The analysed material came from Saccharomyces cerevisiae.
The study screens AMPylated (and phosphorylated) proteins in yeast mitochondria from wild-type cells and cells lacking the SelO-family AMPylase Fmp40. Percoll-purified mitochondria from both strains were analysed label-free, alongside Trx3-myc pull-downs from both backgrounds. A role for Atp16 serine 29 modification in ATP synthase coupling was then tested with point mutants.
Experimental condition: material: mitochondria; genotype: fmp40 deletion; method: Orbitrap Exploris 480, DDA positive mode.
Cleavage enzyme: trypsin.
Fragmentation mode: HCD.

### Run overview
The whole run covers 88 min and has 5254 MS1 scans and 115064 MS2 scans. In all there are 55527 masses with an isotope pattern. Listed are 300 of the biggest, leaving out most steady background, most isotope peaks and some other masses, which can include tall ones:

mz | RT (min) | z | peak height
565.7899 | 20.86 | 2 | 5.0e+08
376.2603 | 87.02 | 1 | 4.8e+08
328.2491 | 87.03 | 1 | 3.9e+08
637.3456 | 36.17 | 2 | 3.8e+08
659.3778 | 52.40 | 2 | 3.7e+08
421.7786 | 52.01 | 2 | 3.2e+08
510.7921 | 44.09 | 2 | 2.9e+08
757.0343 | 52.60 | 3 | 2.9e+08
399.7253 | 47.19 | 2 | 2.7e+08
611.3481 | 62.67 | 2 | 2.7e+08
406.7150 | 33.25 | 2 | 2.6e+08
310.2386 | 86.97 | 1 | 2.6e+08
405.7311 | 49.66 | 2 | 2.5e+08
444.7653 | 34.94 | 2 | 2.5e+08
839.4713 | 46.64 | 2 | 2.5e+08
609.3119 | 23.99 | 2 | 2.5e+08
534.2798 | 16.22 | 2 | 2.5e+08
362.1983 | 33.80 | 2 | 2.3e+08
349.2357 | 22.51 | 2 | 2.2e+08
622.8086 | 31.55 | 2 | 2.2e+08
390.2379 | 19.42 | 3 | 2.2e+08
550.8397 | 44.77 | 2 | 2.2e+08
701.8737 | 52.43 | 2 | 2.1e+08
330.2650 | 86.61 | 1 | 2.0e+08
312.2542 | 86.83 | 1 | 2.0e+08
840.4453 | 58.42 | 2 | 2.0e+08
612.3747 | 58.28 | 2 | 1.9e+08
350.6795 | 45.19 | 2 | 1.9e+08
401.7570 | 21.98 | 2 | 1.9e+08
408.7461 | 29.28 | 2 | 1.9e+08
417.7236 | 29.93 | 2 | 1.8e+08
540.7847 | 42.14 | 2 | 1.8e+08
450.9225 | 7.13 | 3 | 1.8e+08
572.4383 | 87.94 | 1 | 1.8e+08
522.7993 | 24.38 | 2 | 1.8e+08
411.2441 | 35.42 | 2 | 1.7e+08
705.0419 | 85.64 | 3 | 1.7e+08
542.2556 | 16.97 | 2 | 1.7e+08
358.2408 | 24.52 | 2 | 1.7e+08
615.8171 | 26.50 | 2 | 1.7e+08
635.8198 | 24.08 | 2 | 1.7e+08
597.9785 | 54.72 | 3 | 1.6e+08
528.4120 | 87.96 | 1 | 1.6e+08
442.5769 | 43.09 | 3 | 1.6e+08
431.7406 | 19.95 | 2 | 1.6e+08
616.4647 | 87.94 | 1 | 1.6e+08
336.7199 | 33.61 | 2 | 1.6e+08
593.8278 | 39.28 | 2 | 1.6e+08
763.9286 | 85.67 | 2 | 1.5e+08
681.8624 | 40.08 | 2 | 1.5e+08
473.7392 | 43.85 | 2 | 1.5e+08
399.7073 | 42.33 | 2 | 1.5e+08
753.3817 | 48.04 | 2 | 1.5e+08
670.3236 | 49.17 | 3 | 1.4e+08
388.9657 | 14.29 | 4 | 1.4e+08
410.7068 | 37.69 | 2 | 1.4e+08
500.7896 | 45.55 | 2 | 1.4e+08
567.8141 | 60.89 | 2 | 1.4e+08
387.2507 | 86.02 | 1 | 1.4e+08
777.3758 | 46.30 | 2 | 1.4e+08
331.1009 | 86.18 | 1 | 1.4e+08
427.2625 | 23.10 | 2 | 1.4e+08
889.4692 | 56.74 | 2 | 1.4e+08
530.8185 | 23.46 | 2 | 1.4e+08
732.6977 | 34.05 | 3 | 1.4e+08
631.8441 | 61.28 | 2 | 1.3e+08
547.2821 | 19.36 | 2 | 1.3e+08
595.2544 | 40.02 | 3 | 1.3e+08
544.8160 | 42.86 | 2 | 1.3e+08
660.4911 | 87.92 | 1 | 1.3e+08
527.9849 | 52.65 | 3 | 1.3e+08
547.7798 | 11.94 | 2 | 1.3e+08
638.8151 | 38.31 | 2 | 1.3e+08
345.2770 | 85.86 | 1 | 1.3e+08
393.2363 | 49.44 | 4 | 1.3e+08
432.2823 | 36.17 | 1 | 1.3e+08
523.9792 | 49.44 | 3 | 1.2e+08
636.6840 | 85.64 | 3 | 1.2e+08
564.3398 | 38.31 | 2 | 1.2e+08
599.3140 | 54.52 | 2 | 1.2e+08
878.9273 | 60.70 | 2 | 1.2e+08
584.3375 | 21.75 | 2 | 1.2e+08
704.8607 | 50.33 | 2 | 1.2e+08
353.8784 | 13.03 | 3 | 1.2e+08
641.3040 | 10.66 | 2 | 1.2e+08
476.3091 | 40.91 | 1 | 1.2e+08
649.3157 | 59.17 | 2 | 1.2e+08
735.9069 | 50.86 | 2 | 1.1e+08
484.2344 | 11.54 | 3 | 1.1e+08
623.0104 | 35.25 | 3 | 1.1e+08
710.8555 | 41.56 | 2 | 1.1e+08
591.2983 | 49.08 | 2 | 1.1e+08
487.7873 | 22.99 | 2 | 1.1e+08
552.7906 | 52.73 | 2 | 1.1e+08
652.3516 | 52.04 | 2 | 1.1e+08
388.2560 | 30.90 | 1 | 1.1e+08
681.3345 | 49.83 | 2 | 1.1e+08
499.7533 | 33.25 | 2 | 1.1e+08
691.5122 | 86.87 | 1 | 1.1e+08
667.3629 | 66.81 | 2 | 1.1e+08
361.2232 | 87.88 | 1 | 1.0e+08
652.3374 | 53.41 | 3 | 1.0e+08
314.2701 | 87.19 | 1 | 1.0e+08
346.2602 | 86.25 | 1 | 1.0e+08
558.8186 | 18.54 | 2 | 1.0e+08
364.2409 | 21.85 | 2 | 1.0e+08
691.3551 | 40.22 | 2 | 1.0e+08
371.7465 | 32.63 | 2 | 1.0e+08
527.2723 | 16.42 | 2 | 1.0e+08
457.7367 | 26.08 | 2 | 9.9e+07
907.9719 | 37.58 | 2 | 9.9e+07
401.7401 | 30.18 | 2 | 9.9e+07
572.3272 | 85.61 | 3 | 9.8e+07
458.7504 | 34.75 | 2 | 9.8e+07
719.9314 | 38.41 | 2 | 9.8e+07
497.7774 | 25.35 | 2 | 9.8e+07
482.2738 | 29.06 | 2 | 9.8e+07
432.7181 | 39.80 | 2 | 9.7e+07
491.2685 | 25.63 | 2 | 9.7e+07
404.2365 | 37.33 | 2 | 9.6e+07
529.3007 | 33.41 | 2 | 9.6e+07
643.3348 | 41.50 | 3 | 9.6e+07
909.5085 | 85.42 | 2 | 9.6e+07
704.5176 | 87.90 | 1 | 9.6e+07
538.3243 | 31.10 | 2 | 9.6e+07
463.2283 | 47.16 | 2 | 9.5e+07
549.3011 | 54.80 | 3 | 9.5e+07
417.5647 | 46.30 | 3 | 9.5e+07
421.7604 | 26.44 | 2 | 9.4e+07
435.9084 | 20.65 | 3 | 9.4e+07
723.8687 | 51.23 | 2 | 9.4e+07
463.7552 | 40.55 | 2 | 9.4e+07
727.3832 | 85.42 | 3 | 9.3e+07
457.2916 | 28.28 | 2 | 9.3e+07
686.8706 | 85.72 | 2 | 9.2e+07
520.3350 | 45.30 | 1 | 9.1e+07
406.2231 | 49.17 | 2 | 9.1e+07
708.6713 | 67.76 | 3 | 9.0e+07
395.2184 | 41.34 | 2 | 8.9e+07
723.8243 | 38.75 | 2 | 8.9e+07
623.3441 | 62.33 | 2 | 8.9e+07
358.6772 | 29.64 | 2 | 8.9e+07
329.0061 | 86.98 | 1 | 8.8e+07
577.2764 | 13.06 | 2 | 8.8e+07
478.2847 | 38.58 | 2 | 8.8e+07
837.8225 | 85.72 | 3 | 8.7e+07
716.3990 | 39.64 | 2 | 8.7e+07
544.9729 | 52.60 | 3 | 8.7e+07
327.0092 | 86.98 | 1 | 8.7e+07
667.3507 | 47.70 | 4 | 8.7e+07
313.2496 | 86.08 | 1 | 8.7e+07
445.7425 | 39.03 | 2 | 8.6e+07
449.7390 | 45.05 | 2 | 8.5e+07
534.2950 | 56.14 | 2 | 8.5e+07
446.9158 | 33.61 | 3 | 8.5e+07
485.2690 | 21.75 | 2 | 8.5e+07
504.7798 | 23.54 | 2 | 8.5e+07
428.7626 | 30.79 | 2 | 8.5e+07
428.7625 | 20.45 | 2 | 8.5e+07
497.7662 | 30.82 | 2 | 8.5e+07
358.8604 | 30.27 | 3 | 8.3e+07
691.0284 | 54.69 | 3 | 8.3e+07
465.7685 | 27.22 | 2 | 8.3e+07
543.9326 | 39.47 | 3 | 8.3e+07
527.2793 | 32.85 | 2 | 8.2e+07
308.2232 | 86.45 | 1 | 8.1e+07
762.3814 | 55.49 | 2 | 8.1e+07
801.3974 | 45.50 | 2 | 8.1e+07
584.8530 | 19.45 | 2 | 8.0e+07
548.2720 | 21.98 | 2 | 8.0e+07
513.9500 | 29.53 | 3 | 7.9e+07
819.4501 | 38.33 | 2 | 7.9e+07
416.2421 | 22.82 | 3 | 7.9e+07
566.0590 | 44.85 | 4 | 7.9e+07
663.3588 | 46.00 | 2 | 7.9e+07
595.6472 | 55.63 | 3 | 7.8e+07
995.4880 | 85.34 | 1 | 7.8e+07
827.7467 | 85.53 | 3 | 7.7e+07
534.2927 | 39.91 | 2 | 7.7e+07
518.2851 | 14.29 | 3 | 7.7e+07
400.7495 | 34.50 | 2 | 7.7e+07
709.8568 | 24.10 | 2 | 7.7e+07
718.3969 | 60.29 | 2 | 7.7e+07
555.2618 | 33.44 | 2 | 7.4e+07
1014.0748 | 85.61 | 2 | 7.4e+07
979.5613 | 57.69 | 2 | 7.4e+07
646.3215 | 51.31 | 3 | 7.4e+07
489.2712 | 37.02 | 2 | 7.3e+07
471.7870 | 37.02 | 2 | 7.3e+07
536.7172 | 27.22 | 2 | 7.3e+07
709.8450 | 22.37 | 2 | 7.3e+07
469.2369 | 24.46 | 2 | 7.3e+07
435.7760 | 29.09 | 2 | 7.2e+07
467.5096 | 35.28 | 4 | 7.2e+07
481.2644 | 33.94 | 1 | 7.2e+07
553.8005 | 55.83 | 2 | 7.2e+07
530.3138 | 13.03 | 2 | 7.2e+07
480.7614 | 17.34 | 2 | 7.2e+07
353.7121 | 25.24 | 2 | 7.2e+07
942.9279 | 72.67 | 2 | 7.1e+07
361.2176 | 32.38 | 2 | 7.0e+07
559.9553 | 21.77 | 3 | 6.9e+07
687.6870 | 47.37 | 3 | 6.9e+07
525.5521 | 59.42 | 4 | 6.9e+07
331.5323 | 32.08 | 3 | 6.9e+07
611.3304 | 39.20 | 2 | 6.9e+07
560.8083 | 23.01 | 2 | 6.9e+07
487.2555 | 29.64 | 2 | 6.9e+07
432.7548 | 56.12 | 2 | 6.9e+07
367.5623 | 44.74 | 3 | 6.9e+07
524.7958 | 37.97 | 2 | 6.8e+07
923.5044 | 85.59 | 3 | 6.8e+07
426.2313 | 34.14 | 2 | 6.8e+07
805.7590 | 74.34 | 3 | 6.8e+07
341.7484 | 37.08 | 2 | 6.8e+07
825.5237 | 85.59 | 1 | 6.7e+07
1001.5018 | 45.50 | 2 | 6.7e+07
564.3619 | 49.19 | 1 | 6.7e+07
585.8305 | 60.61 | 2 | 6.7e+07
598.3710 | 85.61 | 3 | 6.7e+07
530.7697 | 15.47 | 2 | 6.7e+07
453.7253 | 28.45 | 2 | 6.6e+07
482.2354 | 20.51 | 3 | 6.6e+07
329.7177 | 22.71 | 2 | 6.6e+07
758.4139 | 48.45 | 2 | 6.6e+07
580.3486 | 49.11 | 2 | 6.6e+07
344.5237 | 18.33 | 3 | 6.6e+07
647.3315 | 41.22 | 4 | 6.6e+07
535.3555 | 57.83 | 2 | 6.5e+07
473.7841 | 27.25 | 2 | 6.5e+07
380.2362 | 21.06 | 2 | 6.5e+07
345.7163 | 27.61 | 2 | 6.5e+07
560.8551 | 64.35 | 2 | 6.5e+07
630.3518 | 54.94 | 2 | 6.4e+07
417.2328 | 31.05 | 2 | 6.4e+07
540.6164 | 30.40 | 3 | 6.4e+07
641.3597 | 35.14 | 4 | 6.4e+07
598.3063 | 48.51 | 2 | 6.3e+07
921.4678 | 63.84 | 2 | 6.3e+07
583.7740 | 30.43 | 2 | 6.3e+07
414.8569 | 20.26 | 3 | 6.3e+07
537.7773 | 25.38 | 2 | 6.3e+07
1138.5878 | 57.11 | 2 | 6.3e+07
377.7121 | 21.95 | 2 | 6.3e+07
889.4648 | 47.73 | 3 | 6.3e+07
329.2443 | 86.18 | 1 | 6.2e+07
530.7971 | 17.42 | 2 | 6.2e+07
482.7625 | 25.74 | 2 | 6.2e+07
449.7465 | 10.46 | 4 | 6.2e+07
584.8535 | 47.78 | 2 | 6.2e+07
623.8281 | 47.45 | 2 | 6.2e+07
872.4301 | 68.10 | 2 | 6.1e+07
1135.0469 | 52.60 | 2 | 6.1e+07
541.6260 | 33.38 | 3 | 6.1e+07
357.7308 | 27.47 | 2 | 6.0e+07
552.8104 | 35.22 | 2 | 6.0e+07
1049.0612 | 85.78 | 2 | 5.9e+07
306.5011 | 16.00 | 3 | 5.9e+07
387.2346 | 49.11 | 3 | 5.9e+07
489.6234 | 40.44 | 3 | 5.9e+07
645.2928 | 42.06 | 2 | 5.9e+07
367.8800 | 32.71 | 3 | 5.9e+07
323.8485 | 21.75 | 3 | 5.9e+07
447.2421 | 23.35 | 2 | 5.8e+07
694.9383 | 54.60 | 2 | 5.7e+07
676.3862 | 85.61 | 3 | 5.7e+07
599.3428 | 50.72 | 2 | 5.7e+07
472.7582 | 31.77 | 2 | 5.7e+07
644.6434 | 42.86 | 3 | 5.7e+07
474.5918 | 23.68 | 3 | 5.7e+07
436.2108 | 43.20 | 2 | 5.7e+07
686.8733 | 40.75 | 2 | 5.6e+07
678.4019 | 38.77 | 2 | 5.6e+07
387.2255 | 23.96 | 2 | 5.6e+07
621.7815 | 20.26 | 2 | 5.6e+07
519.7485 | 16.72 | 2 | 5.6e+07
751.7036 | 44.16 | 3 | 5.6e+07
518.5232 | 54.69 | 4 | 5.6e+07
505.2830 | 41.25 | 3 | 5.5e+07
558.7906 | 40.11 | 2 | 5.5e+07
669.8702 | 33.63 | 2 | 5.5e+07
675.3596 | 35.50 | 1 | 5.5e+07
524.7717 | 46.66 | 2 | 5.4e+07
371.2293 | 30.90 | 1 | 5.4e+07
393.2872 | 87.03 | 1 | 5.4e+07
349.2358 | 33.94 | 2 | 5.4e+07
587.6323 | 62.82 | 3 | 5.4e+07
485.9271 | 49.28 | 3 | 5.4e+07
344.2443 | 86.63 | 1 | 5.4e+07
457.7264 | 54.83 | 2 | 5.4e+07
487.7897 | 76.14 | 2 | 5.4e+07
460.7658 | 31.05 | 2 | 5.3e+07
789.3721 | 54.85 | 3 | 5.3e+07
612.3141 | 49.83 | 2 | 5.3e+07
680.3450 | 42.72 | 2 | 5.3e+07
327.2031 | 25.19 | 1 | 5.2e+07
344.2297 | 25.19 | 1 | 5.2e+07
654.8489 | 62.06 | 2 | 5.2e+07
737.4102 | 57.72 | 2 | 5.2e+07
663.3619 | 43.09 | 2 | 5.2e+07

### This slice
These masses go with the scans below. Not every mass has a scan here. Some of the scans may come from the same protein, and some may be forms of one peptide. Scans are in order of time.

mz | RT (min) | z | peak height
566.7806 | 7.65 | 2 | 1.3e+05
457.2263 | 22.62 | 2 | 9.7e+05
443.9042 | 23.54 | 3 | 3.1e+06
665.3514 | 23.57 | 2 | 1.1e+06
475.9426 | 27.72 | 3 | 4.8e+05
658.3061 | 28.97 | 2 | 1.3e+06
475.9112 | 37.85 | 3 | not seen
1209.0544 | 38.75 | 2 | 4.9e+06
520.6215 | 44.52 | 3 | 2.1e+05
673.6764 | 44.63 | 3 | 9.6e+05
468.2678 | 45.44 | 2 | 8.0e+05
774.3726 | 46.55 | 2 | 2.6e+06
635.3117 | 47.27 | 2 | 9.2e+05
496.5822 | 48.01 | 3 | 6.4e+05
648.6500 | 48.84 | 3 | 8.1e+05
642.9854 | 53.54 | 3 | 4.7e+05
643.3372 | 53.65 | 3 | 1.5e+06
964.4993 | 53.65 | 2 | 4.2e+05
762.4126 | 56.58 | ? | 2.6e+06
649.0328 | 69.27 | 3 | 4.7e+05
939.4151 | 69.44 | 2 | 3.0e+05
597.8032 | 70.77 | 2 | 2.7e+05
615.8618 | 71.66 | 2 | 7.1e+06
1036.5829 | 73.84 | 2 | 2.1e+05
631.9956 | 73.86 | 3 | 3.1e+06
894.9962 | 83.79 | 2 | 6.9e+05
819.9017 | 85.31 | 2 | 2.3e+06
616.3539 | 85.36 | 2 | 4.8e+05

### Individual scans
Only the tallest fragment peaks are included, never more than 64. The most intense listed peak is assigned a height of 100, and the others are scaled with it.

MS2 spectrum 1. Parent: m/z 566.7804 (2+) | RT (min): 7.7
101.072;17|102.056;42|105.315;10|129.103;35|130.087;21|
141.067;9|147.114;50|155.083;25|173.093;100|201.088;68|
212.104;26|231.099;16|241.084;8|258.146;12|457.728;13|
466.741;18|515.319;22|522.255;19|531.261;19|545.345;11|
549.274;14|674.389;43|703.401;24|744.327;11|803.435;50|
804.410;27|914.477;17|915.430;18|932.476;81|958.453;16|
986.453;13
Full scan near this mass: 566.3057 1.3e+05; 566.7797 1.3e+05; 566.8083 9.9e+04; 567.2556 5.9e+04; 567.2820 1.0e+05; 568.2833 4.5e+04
Call: AEEEERLEK
Confidence: confident, 99%
Next best: n/a
What each peak is: y1 at 147.114, y4 at 545.345, y5 at 674.389, y6 at 803.435, y7 at 932.476, y7(2+) at 466.741, y8(2+) at 531.261, b2 at 201.088, b6 at 744.327, b8 at 986.453, y1-18 at 129.103, y1-17 at 130.087, y2-18 at 258.146, y7-18 at 914.477, y8-18(2+) at 522.255, a2 at 173.093, a8 at 958.453, immonium E at 102.056

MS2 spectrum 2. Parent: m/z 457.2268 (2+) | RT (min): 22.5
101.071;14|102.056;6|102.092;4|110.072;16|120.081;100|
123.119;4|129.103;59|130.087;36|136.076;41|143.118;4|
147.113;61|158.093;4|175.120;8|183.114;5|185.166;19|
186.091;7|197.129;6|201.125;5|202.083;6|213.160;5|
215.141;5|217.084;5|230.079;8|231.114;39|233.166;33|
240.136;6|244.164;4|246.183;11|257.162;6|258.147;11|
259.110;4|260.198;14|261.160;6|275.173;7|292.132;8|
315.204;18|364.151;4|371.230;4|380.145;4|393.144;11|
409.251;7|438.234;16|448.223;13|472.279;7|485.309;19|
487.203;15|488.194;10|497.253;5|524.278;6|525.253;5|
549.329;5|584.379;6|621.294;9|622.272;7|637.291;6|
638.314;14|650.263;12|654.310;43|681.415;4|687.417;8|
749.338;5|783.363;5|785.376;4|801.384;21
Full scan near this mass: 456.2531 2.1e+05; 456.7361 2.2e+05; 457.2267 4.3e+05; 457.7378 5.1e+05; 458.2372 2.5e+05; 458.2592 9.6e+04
Call: QFNDYVK
Confidence: confident, 99%
Next best: n/a
What each peak is: y1 at 147.113, y2 at 246.183, y3 at 409.251, y4 at 524.278, y5 at 638.314, y6 at 785.376, y1-18 at 129.103, y1-17 at 130.087, y5-17 at 621.294, b2-17 at 259.110, b4-18 at 487.203, b5-18 at 650.263, b6-18 at 749.338, a1 at 101.071, precursor-18(2+) at 448.223, NDY internal at 393.144, immonium F at 120.081, immonium Y at 136.076

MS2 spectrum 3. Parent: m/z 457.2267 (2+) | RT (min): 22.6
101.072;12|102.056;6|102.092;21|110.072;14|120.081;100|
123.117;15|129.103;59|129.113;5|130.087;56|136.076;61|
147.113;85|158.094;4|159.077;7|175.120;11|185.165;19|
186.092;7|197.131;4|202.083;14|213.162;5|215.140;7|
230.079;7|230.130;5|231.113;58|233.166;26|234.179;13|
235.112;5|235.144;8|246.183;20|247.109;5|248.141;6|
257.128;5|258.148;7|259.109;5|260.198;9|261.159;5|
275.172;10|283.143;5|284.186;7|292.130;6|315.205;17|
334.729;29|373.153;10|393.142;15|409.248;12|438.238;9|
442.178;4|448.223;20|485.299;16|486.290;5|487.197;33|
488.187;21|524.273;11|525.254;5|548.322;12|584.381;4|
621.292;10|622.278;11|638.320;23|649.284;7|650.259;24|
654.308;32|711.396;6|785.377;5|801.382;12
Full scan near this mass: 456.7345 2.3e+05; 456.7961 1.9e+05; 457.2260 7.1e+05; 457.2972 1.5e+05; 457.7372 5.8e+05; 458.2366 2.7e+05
The same precursor as scan 2 and at about the same time. Recurring here: that scan's y1, y2, y3, y4, y5 and y6.
Call: QFNDYVK
Confidence: confident, 99%
Next best: n/a
What each peak is: y1 at 147.113, y2 at 246.183, y3 at 409.248, y4 at 524.273, y5 at 638.320, y6 at 785.377, y1-18 at 129.103, y1-17 at 130.087, y5-17 at 621.292, b2-17 at 259.109, b3-17 at 373.153, b4-18 at 487.197, b5-18 at 650.259, a1 at 101.072, a2 at 248.141, precursor-18(2+) at 448.223, ND-28 internal at 202.083, ND internal at 230.079, NDY internal at 393.142, immonium F at 120.081, immonium Y at 136.076

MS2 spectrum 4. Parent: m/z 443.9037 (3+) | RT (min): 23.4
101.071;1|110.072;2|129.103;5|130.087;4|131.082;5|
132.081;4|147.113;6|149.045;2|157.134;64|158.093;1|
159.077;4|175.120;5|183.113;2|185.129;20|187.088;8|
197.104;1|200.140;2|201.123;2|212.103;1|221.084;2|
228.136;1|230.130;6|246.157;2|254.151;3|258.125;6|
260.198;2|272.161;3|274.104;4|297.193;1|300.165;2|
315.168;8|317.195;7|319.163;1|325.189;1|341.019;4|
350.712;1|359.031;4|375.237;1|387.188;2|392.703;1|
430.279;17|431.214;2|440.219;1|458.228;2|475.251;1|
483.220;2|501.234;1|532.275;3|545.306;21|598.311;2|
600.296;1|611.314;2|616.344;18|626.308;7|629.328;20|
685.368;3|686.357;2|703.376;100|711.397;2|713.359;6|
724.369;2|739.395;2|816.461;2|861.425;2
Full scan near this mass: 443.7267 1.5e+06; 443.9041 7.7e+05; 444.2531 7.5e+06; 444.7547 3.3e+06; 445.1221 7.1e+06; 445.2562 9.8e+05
Call: LNLQHFQAGSSK
Confidence: probable, 90%
Next best: n/a
What each peak is: y1 at 147.113, y7 at 724.369, y8 at 861.425, y8(2+) at 431.214, b2 at 228.136, y1-18 at 129.103, y1-17 at 130.087, y11-17(2+) at 600.296, a2 at 200.140, immonium Q at 101.071, immonium H at 110.072
Probable co-eluting peptide: AWPGGVGDK, charge 2, m/z 443.73; its peaks: b2 at 258.125, y3 at 319.163, y5 at 475.251, y6 at 532.275, y7 at 629.328

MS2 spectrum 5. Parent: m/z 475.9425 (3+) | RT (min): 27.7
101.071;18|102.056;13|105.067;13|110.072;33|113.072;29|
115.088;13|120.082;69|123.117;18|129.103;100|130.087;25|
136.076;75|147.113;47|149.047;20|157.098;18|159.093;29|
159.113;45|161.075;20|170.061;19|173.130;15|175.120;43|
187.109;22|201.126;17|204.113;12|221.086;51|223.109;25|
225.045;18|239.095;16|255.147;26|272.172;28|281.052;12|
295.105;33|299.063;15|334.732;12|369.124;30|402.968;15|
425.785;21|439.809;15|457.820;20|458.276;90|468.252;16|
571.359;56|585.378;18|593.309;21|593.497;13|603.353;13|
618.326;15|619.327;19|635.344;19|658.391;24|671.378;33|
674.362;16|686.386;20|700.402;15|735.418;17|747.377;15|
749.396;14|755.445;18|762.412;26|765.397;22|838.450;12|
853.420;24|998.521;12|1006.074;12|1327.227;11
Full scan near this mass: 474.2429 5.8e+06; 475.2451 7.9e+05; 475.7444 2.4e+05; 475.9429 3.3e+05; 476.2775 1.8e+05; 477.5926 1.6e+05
Call: VSLKENPSISVPR
Confidence: confident, 99%
Next best: n/a
What each peak is: y1 at 175.120, y2 at 272.172, y4 at 458.276, y5 at 571.359, y6 at 658.391, y7 at 755.445, y9 at 998.521, b2 at 187.109, b6 at 671.378, y2-17 at 255.147, a2 at 159.113, immonium E at 102.056

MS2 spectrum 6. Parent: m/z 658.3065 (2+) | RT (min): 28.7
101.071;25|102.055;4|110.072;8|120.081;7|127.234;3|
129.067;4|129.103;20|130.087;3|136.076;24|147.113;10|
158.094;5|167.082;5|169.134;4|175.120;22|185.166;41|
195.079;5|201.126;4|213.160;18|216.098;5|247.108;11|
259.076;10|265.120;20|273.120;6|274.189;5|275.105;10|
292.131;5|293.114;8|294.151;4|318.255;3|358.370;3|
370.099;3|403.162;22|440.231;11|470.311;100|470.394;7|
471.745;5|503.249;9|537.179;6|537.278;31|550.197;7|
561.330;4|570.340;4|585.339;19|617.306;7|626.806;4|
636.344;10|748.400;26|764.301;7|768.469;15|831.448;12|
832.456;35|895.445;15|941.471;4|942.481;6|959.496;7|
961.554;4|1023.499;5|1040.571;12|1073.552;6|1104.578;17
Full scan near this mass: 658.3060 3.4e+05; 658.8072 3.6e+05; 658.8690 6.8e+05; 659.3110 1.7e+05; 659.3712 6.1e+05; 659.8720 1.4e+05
Call: EYQM[Oxidation]YDPVVR
Confidence: confident, 99%
Next best: n/a
What each peak is: y1 at 175.120, y2 at 274.189, y4 at 470.311, y5 at 585.339, y6 at 748.400, y7 at 895.445, y8 at 1023.499, b2 at 293.114, y1-17 at 158.094, y8-64 at 959.496, y8-18(2+) at 503.249, b2-18 at 275.105, b3-18 at 403.162, b4-18 at 550.197, a1 at 102.055, a2 at 265.120, YQ internal at 292.131, immonium Q at 101.071, immonium Y at 136.076

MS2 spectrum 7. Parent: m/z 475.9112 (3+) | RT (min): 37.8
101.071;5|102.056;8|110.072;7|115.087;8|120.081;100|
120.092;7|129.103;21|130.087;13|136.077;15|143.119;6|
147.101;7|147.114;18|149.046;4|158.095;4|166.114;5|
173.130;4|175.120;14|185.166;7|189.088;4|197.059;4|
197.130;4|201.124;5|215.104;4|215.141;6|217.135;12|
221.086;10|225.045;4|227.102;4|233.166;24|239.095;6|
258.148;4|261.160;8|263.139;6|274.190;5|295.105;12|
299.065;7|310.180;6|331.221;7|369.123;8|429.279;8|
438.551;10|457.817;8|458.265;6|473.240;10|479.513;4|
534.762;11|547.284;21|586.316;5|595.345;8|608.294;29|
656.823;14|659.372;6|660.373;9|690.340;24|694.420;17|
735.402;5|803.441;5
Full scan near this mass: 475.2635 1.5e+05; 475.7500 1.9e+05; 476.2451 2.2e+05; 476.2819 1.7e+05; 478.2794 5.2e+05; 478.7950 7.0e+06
Call: IPFDSTFATDRR
Confidence: confident, 99%
Next best: n/a
What each peak is: y1 at 175.120, y2 at 331.221, y2(2+) at 166.114, y9(2+) at 534.762, y10(2+) at 608.294, y11(2+) at 656.823, b4 at 473.240, y1-17 at 158.095, immonium F at 120.081

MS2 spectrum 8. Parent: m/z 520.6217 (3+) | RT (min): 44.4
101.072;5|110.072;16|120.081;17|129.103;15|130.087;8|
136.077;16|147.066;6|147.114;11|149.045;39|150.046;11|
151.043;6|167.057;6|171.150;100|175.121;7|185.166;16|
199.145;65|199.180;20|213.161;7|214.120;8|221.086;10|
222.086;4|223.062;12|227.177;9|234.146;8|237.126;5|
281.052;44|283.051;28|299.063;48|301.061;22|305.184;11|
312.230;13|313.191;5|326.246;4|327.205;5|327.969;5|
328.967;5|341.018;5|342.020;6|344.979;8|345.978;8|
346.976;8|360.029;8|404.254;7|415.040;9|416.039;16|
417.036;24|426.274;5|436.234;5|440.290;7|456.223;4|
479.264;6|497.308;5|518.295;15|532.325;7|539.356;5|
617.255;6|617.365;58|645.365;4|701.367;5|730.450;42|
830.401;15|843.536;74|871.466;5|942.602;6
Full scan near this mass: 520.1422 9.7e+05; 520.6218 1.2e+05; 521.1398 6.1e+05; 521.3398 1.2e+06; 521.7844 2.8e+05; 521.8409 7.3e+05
Call: no confident match

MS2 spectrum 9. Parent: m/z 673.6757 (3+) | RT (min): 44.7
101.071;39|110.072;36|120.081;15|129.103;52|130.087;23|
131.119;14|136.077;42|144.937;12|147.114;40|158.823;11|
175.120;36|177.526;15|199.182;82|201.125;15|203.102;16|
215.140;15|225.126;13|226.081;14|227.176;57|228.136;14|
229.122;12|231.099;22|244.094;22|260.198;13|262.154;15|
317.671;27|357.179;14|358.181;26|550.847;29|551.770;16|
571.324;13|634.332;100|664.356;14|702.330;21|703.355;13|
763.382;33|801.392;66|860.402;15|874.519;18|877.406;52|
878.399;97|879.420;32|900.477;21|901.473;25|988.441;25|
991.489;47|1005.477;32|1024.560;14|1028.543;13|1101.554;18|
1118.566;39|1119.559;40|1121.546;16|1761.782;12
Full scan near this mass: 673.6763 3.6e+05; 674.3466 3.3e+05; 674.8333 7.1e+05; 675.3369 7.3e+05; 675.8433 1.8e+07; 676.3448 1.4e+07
Call: TEIKDDVVQLDEPQFSR
Confidence: confident, 99%
Next best: n/a
What each peak is: y1 at 175.120, y2 at 262.154, y5 at 634.332, y5(2+) at 317.671, y6 at 763.382, y7 at 878.399, y8 at 991.489, y9 at 1119.559, b2 at 231.099, b6 at 702.330, b7 at 801.392, b8 at 900.477, b9 at 1028.543, b15(2+) at 879.420, y7-18 at 860.402, y9-18 at 1101.554, y9-17(2+) at 551.770, a2 at 203.102, VQ internal at 228.136, QLD internal at 357.179, immonium Q at 101.071, immonium F at 120.081

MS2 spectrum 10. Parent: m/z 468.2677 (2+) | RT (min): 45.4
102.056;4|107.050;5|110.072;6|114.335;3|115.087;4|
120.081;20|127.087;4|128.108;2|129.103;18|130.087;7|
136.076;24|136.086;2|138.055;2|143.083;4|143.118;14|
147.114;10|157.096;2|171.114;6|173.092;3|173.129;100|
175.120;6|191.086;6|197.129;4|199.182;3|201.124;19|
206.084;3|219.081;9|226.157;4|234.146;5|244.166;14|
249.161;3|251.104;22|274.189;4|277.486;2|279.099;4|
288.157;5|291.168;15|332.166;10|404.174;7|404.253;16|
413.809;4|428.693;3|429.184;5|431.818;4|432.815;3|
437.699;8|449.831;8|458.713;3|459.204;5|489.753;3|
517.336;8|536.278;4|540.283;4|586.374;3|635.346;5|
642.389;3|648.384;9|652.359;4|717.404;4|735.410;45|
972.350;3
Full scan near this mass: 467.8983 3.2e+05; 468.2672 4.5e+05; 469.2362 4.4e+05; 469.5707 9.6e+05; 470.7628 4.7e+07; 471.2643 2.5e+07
Call: SLSMILGSK
Confidence: confident, 99%
Next best: n/a
What each peak is: y1 at 147.114, y2 at 234.146, y3 at 291.168, y4 at 404.253, y5 at 517.336, y6 at 648.384, y7 at 735.410, b2 at 201.124, b3 at 288.157, y1-18 at 129.103, y1-17 at 130.087, y7-18 at 717.404, a2 at 173.129, LG-28 internal at 143.118, LG internal at 171.114, SM-28 internal at 191.086, SM internal at 219.081, LSM internal at 332.166

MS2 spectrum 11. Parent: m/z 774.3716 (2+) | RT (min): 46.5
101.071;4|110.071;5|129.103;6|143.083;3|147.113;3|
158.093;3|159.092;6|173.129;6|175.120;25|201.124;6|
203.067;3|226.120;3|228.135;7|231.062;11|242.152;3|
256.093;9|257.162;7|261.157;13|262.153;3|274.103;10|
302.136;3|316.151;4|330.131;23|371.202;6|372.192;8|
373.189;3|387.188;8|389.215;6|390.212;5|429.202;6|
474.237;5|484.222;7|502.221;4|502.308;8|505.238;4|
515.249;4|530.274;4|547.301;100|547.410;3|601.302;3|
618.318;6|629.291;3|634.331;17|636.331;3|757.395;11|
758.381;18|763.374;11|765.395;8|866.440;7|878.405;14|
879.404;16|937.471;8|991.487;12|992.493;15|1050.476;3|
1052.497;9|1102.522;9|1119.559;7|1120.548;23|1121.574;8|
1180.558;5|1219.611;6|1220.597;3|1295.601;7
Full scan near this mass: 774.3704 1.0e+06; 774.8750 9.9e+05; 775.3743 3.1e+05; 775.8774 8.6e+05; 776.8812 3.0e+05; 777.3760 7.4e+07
Compared with scan 9, this peptide measures about 471.28 Da lighter. The peaks in common include scan 9's y1, y2, y5, y6, y7, y8 and y9. Moved by the same mass: that scan's b8 to 429.202 (b4 here).
Call: DDVVQLDEPQFSR
Confidence: confident, 98%
Next best: n/a
What each peak is: y1 at 175.120, y2 at 262.153, y5 at 634.331, y6 at 763.374, y7 at 878.405, y8 at 991.487, y9 at 1119.559, b2 at 231.062, b3 at 330.131, b4 at 429.202, y1-17 at 158.093, y6-18(2+) at 373.189, y9-17 at 1102.522, y10-17(2+) at 601.302, a2 at 203.067, a3 at 302.136, immonium Q at 101.071

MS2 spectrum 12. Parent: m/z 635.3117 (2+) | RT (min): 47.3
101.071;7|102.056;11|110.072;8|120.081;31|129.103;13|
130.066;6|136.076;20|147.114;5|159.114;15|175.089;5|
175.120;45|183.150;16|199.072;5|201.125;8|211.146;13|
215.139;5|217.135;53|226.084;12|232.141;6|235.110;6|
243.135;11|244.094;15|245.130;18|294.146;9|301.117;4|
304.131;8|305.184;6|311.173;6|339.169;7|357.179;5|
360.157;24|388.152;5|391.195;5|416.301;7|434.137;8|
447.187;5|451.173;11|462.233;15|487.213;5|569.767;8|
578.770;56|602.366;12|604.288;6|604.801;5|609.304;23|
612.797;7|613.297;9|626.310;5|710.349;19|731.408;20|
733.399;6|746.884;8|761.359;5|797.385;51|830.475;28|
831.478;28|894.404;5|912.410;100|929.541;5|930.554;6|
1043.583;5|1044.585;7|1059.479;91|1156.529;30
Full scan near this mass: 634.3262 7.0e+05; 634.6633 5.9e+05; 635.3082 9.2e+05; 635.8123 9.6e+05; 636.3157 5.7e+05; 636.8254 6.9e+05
Call: IPFDSTFATDR
Confidence: confident, 99%
Next best: n/a
What each peak is: y1 at 175.120, y3 at 391.195, y4 at 462.233, y5 at 609.304, y6 at 710.349, y7 at 797.385, y8 at 912.410, y9 at 1059.479, y10 at 1156.529, y10(2+) at 578.770, b2 at 211.146, y8-18 at 894.404, y10-18(2+) at 569.767, a2 at 183.150, precursor-18(2+) at 626.310, PF-28 internal at 217.135, PF internal at 245.130, PFD internal at 360.157, PFDS internal at 447.187, immonium F at 120.081
Probable co-eluting peptide: ENLEVSGENVVEADLKR, charge 3, m/z 634.33; its peaks: b2 at 244.094, b3 at 357.179, y3 at 416.301, y5 at 602.366, y6 at 731.408, y7 at 830.475, y8 at 929.541, y9 at 1043.583

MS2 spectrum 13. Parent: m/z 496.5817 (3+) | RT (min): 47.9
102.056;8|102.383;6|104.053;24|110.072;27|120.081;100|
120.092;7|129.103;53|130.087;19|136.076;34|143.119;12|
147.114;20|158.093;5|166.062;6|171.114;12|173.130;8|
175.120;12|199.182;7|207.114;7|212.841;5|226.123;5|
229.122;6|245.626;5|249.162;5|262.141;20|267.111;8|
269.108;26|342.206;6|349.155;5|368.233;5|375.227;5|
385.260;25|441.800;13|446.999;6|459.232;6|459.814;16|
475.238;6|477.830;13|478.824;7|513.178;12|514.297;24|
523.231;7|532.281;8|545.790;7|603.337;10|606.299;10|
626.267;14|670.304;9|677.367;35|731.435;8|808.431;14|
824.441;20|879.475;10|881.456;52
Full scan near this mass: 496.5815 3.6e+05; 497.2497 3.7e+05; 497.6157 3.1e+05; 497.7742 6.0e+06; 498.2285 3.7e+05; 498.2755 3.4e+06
Call: MHEDIMKDLLDK
Confidence: confident, 99%
Next best: n/a
What each peak is: y1 at 147.114, y2 at 262.141, y3 at 375.227, y5 at 603.337, y6 at 731.435, y9(2+) at 545.790, b2 at 269.108, b4 at 513.178, b5 at 626.267, y1-18 at 129.103, y1-17 at 130.087, DLL internal at 342.206, immonium E at 102.056, immonium M at 104.053, immonium H at 110.072

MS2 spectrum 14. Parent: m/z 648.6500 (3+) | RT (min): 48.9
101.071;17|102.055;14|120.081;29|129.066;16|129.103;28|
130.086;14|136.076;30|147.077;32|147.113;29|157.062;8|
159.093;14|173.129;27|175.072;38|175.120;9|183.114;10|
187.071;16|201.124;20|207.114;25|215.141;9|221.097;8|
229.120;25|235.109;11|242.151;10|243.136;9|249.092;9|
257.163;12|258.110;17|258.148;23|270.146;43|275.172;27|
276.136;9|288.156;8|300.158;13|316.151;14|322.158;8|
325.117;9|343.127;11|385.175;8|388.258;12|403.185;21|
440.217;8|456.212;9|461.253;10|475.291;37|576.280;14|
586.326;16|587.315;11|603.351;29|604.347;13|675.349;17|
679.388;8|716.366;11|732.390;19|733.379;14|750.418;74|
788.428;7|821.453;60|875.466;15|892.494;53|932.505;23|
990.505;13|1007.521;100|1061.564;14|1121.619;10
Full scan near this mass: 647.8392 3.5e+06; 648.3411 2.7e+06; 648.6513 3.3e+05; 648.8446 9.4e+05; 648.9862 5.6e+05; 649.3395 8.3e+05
Call: M[Oxidation]TVDDKFNTSLVDWQK at M+1
Confidence: confident, 99%
Next best: n/a
What each peak is: y1 at 147.113, y2 at 275.172, y3 at 461.253, y4 at 576.280, y5 at 675.349, y6 at 788.428, y7 at 875.466, b2 at 249.092, y1-18 at 129.103, y1-17 at 130.086, y2-18 at 257.163, y2-17 at 258.148, a2 at 221.097, immonium Q at 101.071, immonium F at 120.081, immonium W at 159.093

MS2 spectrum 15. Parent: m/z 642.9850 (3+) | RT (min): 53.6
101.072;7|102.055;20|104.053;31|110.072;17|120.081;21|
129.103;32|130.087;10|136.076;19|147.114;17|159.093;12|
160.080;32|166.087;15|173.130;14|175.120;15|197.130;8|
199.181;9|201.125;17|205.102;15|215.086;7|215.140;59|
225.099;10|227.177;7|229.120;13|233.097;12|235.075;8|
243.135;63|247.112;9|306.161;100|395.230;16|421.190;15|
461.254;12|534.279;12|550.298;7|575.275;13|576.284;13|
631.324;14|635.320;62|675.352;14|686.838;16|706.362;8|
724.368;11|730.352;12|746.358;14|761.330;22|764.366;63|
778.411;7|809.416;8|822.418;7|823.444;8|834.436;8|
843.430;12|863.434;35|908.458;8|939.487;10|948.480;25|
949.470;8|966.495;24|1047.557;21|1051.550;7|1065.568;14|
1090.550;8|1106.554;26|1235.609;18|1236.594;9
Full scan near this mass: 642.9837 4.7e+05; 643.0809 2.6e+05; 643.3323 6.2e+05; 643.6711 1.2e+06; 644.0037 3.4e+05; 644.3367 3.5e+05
Call: MTVDDKFNTSLVDWQK
Confidence: probable, 90%
Next best: n/a
What each peak is: y1 at 147.114, y3 at 461.254, y4 at 576.284, y5 at 675.352, y9 at 1090.550, b2 at 233.097, y1-18 at 129.103, y1-17 at 130.087, b2-18 at 215.086, a2 at 205.102, immonium Q at 101.072, immonium M at 104.053, immonium F at 120.081, immonium W at 159.093

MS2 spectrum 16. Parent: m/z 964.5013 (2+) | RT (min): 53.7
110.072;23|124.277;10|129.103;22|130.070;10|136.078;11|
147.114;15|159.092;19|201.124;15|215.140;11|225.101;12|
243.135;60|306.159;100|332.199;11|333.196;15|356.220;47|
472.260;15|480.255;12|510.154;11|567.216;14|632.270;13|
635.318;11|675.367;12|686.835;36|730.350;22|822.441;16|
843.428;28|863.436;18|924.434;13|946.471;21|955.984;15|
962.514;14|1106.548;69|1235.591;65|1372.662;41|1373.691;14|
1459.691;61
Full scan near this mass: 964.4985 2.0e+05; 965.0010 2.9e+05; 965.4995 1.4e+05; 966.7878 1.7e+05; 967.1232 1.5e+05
Call: LEILSHEGSVVETIDMR
Confidence: confident, 99%
Next best: n/a
What each peak is: y2 at 306.159, y5 at 635.318, y7 at 863.436, y8 at 962.514, y10 at 1106.548, y11 at 1235.591, y12 at 1372.662, y12(2+) at 686.835, y13 at 1459.691, y13(2+) at 730.350, y15(2+) at 843.428, b2 at 243.135, b3 at 356.220, b7 at 822.441, a2 at 215.140, precursor-17(2+) at 955.984, LS internal at 201.124, SH internal at 225.101, immonium H at 110.072

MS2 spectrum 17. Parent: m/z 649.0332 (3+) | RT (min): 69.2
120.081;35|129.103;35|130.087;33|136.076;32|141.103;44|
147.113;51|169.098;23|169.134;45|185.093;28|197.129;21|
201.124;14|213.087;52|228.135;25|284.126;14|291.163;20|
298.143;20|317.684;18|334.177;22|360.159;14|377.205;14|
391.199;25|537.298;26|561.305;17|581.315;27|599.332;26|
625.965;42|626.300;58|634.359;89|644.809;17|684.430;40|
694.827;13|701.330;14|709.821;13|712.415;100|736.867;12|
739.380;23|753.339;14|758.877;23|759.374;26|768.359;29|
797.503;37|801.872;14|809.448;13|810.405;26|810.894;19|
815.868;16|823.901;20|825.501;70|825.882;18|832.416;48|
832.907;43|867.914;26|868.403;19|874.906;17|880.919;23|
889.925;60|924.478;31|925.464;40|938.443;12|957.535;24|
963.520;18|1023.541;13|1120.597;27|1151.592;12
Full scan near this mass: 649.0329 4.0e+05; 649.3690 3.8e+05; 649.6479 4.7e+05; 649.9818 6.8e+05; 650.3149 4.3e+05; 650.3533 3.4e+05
Call: RQNISLLPVDTLFATEK
Confidence: confident, 99%
Next best: n/a
What each peak is: y1 at 147.113, y3 at 377.205, y7 at 809.448, y8 at 924.478, y9 at 1023.541, y10 at 1120.597, b5 at 599.332, b6 at 712.415, b7 at 825.501, y1-18 at 129.103, y1-17 at 130.087, b5-18 at 581.315, b5-18(2+) at 291.163, a7 at 797.503, immonium F at 120.081

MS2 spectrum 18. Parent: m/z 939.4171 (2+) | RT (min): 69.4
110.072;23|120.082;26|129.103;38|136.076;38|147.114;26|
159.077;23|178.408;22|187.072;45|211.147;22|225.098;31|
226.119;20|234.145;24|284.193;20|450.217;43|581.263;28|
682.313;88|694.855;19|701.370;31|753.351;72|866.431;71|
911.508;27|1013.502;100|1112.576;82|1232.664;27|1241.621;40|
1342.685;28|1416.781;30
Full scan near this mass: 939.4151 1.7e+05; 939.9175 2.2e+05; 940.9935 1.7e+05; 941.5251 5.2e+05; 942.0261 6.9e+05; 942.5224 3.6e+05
Call: DASDM[Oxidation]TEVFLATMESSK
Confidence: confident, 99%
Next best: n/a
What each peak is: y1 at 147.114, y2 at 234.145, y4 at 450.217, y5 at 581.263, y6 at 682.313, y7 at 753.351, y8 at 866.431, y9 at 1013.502, y10 at 1112.576, y11 at 1241.621, b2 at 187.072, y1-18 at 129.103, a2 at 159.077, immonium F at 120.082

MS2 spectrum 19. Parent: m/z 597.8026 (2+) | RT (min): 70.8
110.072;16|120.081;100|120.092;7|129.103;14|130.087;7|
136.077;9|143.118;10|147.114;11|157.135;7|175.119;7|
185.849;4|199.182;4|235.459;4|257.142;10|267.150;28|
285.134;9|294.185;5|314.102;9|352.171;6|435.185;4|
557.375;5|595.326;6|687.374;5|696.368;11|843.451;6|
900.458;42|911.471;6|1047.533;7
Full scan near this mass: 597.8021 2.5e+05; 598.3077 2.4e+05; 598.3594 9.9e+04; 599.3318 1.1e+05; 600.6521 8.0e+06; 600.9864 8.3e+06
Call: FFGFTSSFVR
Confidence: confident, 99%
Next best: n/a
What each peak is: y1 at 175.119, y5 at 595.326, y6 at 696.368, y7 at 843.451, y8 at 900.458, y9 at 1047.533, b3 at 352.171, a2 at 267.150, immonium F at 120.081

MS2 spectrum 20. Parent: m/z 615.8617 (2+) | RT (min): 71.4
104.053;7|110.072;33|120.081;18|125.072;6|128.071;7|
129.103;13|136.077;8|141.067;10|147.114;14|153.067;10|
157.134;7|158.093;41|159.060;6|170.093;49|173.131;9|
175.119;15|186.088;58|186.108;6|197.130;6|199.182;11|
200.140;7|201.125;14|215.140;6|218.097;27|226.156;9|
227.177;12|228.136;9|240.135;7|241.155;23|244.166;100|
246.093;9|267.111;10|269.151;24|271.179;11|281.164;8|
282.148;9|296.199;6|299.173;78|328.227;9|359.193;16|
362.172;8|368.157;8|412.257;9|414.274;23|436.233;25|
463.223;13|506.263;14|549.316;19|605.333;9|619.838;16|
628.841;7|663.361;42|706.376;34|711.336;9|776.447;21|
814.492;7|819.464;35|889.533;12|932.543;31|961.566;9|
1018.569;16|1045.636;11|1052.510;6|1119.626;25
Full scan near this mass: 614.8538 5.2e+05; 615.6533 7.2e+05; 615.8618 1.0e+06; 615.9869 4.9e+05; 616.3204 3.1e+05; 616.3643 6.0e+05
Call: NALLITVFDPK
Confidence: confident, 99%
Next best: n/a
What each peak is: y1 at 147.114, y2 at 244.166, y3 at 359.193, y4 at 506.263, y5 at 605.333, y6 at 706.376, y7 at 819.464, y8 at 932.543, y9 at 1045.636, b2 at 186.088, b3 at 299.173, b4 at 412.257, y1-18 at 129.103, y2-18 at 226.156, b3-18 at 281.164, b3-17 at 282.148, a2 at 158.093, a3 at 271.179, TV-28 internal at 173.131, IT-18 internal at 197.130, LL-28 internal at 199.182, TV internal at 201.125, IT internal at 215.140, LL internal at 227.177, LIT internal at 328.227, VFD internal at 362.172, TVFD internal at 463.223, immonium F at 120.081

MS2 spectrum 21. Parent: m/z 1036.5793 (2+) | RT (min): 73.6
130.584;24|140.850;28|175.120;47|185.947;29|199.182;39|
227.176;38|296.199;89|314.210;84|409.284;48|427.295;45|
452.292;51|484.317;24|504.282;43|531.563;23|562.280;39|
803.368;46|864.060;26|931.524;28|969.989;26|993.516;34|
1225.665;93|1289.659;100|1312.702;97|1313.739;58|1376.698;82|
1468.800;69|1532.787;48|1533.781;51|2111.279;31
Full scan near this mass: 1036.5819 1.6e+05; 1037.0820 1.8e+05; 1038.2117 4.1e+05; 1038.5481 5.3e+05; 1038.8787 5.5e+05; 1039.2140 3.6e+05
Call: IISILGVSPNM[Oxidation]TNLVSIER
Confidence: confident, 99%
Next best: n/a
What each peak is: y1 at 175.120, y4 at 504.282, y8 at 931.524, y11 at 1289.659, y12 at 1376.698, y14 at 1532.787, b2 at 227.176, b3 at 314.210, b4 at 427.295, y12-64 at 1312.702, b3-18 at 296.199, b4-18 at 409.284, b12-17 at 1225.665, a2 at 199.182, y14 13C at 1533.781

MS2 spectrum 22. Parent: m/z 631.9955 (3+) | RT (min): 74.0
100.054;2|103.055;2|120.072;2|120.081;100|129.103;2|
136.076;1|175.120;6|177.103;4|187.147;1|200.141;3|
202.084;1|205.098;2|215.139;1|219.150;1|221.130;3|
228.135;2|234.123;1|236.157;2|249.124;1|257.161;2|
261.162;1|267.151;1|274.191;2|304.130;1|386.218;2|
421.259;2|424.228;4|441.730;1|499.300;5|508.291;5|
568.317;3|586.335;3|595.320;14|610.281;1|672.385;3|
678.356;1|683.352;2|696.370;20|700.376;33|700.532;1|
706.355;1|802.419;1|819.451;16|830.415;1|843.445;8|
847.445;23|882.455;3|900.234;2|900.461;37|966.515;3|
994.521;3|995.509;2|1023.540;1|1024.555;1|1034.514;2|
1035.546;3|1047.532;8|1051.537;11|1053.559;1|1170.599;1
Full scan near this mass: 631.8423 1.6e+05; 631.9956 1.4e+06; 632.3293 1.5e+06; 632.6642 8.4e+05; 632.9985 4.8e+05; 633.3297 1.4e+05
Compared with scan 19, the neutral mass is about 699.37 Da heavier. Shared peaks include scan 19's y1, y5, y6, y7, y8 and y9. Shifted by that mass: that scan's b3 to 1051.537 (b9 here).
Call: RQTISNFFGFTSSFVR
Confidence: confident, 99%
Next best: n/a
What each peak is: y1 at 175.120, y2 at 274.191, y3 at 421.259, y4 at 508.291, y5 at 595.320, y6 at 696.370, y7 at 843.445, y8 at 900.461, y9 at 1047.532, b3 at 386.218, b4 at 499.300, b5 at 586.335, b6 at 700.376, b7 at 847.445, b7(2+) at 424.228, b8 at 994.521, b9 at 1051.537, y2-17 at 257.161, y6-18 at 678.356, y8-18 at 882.455, y8-18(2+) at 441.730, b5-18 at 568.317, b6-17 at 683.352, b7-17 at 830.415, b9-17 at 1034.514, a6 at 672.385, a7 at 819.451, a8 at 966.515, a9 at 1023.540, FG-28 internal at 177.103, TI-28 internal at 187.147, SN internal at 202.084, FG internal at 205.098, TI internal at 215.139, FT-28 internal at 221.130, FT internal at 249.124, immonium F at 120.081

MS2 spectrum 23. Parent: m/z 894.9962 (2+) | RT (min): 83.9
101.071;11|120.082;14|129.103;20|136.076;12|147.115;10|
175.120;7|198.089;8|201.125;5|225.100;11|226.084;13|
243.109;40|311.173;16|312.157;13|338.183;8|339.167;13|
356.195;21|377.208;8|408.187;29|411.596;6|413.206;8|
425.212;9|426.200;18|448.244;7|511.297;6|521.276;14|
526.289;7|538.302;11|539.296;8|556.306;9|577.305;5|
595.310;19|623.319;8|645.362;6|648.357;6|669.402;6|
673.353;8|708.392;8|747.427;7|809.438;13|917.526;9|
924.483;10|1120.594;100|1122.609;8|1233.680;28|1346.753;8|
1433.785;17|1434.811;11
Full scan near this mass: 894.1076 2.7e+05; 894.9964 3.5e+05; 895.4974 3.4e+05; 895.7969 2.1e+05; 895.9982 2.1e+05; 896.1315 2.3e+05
Relative to scan 17, the neutral mass is about 156.10 Da lighter. The peaks in common include that scan's y1, y3, y7, y8 and y10. Moved by the same mass: that scan's b6 to 556.306 (b5 here), b7 to 669.402 (b6 here).
Call: QNISLLPVDTLFATEK
Confidence: confident, 99%
Next best: n/a
What each peak is: y1 at 147.115, y3 at 377.208, y4 at 448.244, y5 at 595.310, y6 at 708.392, y7 at 809.438, y8 at 924.483, y10 at 1120.594, y11 at 1233.680, y12 at 1346.753, y13 at 1433.785, b2 at 243.109, b3 at 356.195, b5 at 556.306, b6 at 669.402, y1-18 at 129.103, y5-18 at 577.305, b2-18 at 225.100, b2-17 at 226.084, b3-18 at 338.183, b3-17 at 339.167, b4-18 at 425.212, b4-17 at 426.200, b5-18 at 538.302, a1 at 101.071, IS internal at 201.125, PVD internal at 312.157, PVDT internal at 413.206, PVDTL internal at 526.289, immonium F at 120.082

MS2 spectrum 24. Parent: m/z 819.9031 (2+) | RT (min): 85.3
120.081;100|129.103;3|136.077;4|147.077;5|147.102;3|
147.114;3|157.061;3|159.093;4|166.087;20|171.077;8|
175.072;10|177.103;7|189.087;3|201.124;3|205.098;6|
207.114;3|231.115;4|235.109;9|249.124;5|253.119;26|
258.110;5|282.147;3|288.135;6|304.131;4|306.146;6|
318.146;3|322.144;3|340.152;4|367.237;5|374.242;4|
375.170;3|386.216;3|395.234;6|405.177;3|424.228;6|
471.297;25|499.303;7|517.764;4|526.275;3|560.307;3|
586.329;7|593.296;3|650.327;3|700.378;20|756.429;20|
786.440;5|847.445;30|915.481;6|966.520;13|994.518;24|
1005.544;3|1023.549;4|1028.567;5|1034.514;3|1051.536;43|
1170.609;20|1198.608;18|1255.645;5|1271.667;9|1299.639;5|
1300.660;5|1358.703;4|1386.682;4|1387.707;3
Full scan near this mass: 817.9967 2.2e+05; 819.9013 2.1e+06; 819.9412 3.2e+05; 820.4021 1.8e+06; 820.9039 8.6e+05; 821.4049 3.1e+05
Against scan 22, the neutral mass is about 255.17 Da lighter. The peaks in common include that scan's b3, b4, b5, b6, b7, b7(2+), b8 and b9. Shifted by that mass: that scan's y3 to 166.087 (y1 here), y4 to 253.119 (y2 here), y5 to 340.152 (y3 here).
Call: RQTISNFFGFTSSF
Confidence: confident, 99%
Next best: n/a
What each peak is: y1 at 166.087, y2 at 253.119, y3 at 340.152, b3 at 386.216, b4 at 499.303, b5 at 586.329, b6 at 700.378, b7 at 847.445, b7(2+) at 424.228, b8 at 994.518, b9 at 1051.536, b9(2+) at 526.275, b10 at 1198.608, b11 at 1299.639, b11(2+) at 650.327, b12 at 1386.682, y2-18 at 235.109, y3-18 at 322.144, b9-17 at 1034.514, b9-17(2+) at 517.764, a8 at 966.520, a10 at 1170.609, a11 at 1271.667, SS-28 internal at 147.077, SS-18 internal at 157.061, TS-18 internal at 171.077, SS internal at 175.072, FG-28 internal at 177.103, TS internal at 189.087, IS internal at 201.124, FG internal at 205.098, FT-18 internal at 231.115, FT internal at 249.124, GFT-18 internal at 288.135, GFT internal at 306.146, immonium F at 120.081

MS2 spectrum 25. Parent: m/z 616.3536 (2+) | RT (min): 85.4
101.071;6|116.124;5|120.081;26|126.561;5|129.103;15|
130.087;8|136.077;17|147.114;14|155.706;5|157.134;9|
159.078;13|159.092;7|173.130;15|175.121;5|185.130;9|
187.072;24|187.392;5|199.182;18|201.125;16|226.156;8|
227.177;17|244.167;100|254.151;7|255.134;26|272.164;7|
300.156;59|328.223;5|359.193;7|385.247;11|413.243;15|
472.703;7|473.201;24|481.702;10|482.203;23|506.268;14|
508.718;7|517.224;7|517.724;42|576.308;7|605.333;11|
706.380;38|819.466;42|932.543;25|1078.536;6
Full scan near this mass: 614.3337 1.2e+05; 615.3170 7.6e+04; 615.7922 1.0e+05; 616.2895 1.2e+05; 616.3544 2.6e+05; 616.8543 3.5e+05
Relative to scan 20, the neutral mass is about 0.98 Da heavier. The peaks in common include that scan's y1, y2, y3, y4, y5, y6, y7 and y8. Moved by the same mass: scan 20's b2 to 187.072, b3 to 300.156, b4 to 413.243.
Call: N[Deamidated]ALLITVFDPK
Confidence: confident, 98%
Next best: n/a
What each peak is: y1 at 147.114, y2 at 244.167, y3 at 359.193, y4 at 506.268, y5 at 605.333, y6 at 706.380, y7 at 819.466, y8 at 932.543, b2 at 187.072, b3 at 300.156, b4 at 413.243, y1-18 at 129.103, y1-17 at 130.087, y2-18 at 226.156, a2 at 159.078, a3 at 272.164, a4 at 385.247, AL-28 internal at 157.134, TV-28 internal at 173.130, AL internal at 185.130, LL-28 internal at 199.182, TV internal at 201.125, LL internal at 227.177, LIT internal at 328.223, immonium F at 120.081

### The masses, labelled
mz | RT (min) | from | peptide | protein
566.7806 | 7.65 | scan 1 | AEEEERLEK | RCF2
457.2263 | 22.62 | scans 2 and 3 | QFNDYVK | MRS1
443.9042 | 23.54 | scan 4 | LNLQHFQAGSSK | MRS1
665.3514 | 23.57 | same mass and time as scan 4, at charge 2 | LNLQHFQAGSSK | MRS1
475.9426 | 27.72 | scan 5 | VSLKENPSISVPR | MRS1
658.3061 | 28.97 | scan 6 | EYQM[Oxidation]YDPVVR | MRS1
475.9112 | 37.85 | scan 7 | IPFDSTFATDRR | MRS1
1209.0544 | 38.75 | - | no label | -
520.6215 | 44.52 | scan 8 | no label | -
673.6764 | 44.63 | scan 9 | TEIKDDVVQLDEPQFSR | TOM22
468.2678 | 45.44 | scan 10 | SLSMILGSK | MRS1
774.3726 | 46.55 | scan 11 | DDVVQLDEPQFSR | TOM22
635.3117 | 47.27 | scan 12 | IPFDSTFATDR | MRS1
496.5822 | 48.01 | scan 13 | MHEDIMKDLLDK | MRP49
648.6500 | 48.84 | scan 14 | M[Oxidation]TVDDKFNTSLVDWQK at M+1 | MRS1
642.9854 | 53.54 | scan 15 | MTVDDKFNTSLVDWQK | MRS1
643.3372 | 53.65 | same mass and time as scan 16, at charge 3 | LEILSHEGSVVETIDMR | MRP49
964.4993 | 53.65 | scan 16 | LEILSHEGSVVETIDMR | MRP49
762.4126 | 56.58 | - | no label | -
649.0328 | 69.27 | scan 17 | RQNISLLPVDTLFATEK | MRS1
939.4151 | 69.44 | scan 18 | DASDM[Oxidation]TEVFLATMESSK | MRS1
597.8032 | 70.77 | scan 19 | FFGFTSSFVR | TOM22
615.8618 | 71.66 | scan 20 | NALLITVFDPK | RRF1
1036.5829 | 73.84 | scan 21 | IISILGVSPNM[Oxidation]TNLVSIER | MRS1
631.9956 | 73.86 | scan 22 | RQTISNFFGFTSSFVR | TOM22
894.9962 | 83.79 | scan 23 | QNISLLPVDTLFATEK | MRS1
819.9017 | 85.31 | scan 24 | RQTISNFFGFTSSF | TOM22
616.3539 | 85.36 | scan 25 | N[Deamidated]ALLITVFDPK | RRF1

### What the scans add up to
- Scans 2, 3, 4, 5, 6, 7, 10, 12, 14, 15, 17, 18, 21 and 23: 12 peptides of Mitochondrial RNA-splicing protein MRS1 (MRS1, P07266). These scans cover residues 28-36, 88-150, 211-233, 293-309, 335-341 and 345-356 of its 363 residues.
- Scans 9, 11, 19, 22 and 24: 5 peptides of Mitochondrial import receptor subunit TOM22 (TOM22, P49334). These scans cover residues 5-21 and 74-89 of its 152 residues.
- Scans 13 and 16: 2 peptides of Large ribosomal subunit protein mL61 (MRP49, P32388). These scans cover residues 86-102 and 105-116 of its 137 residues.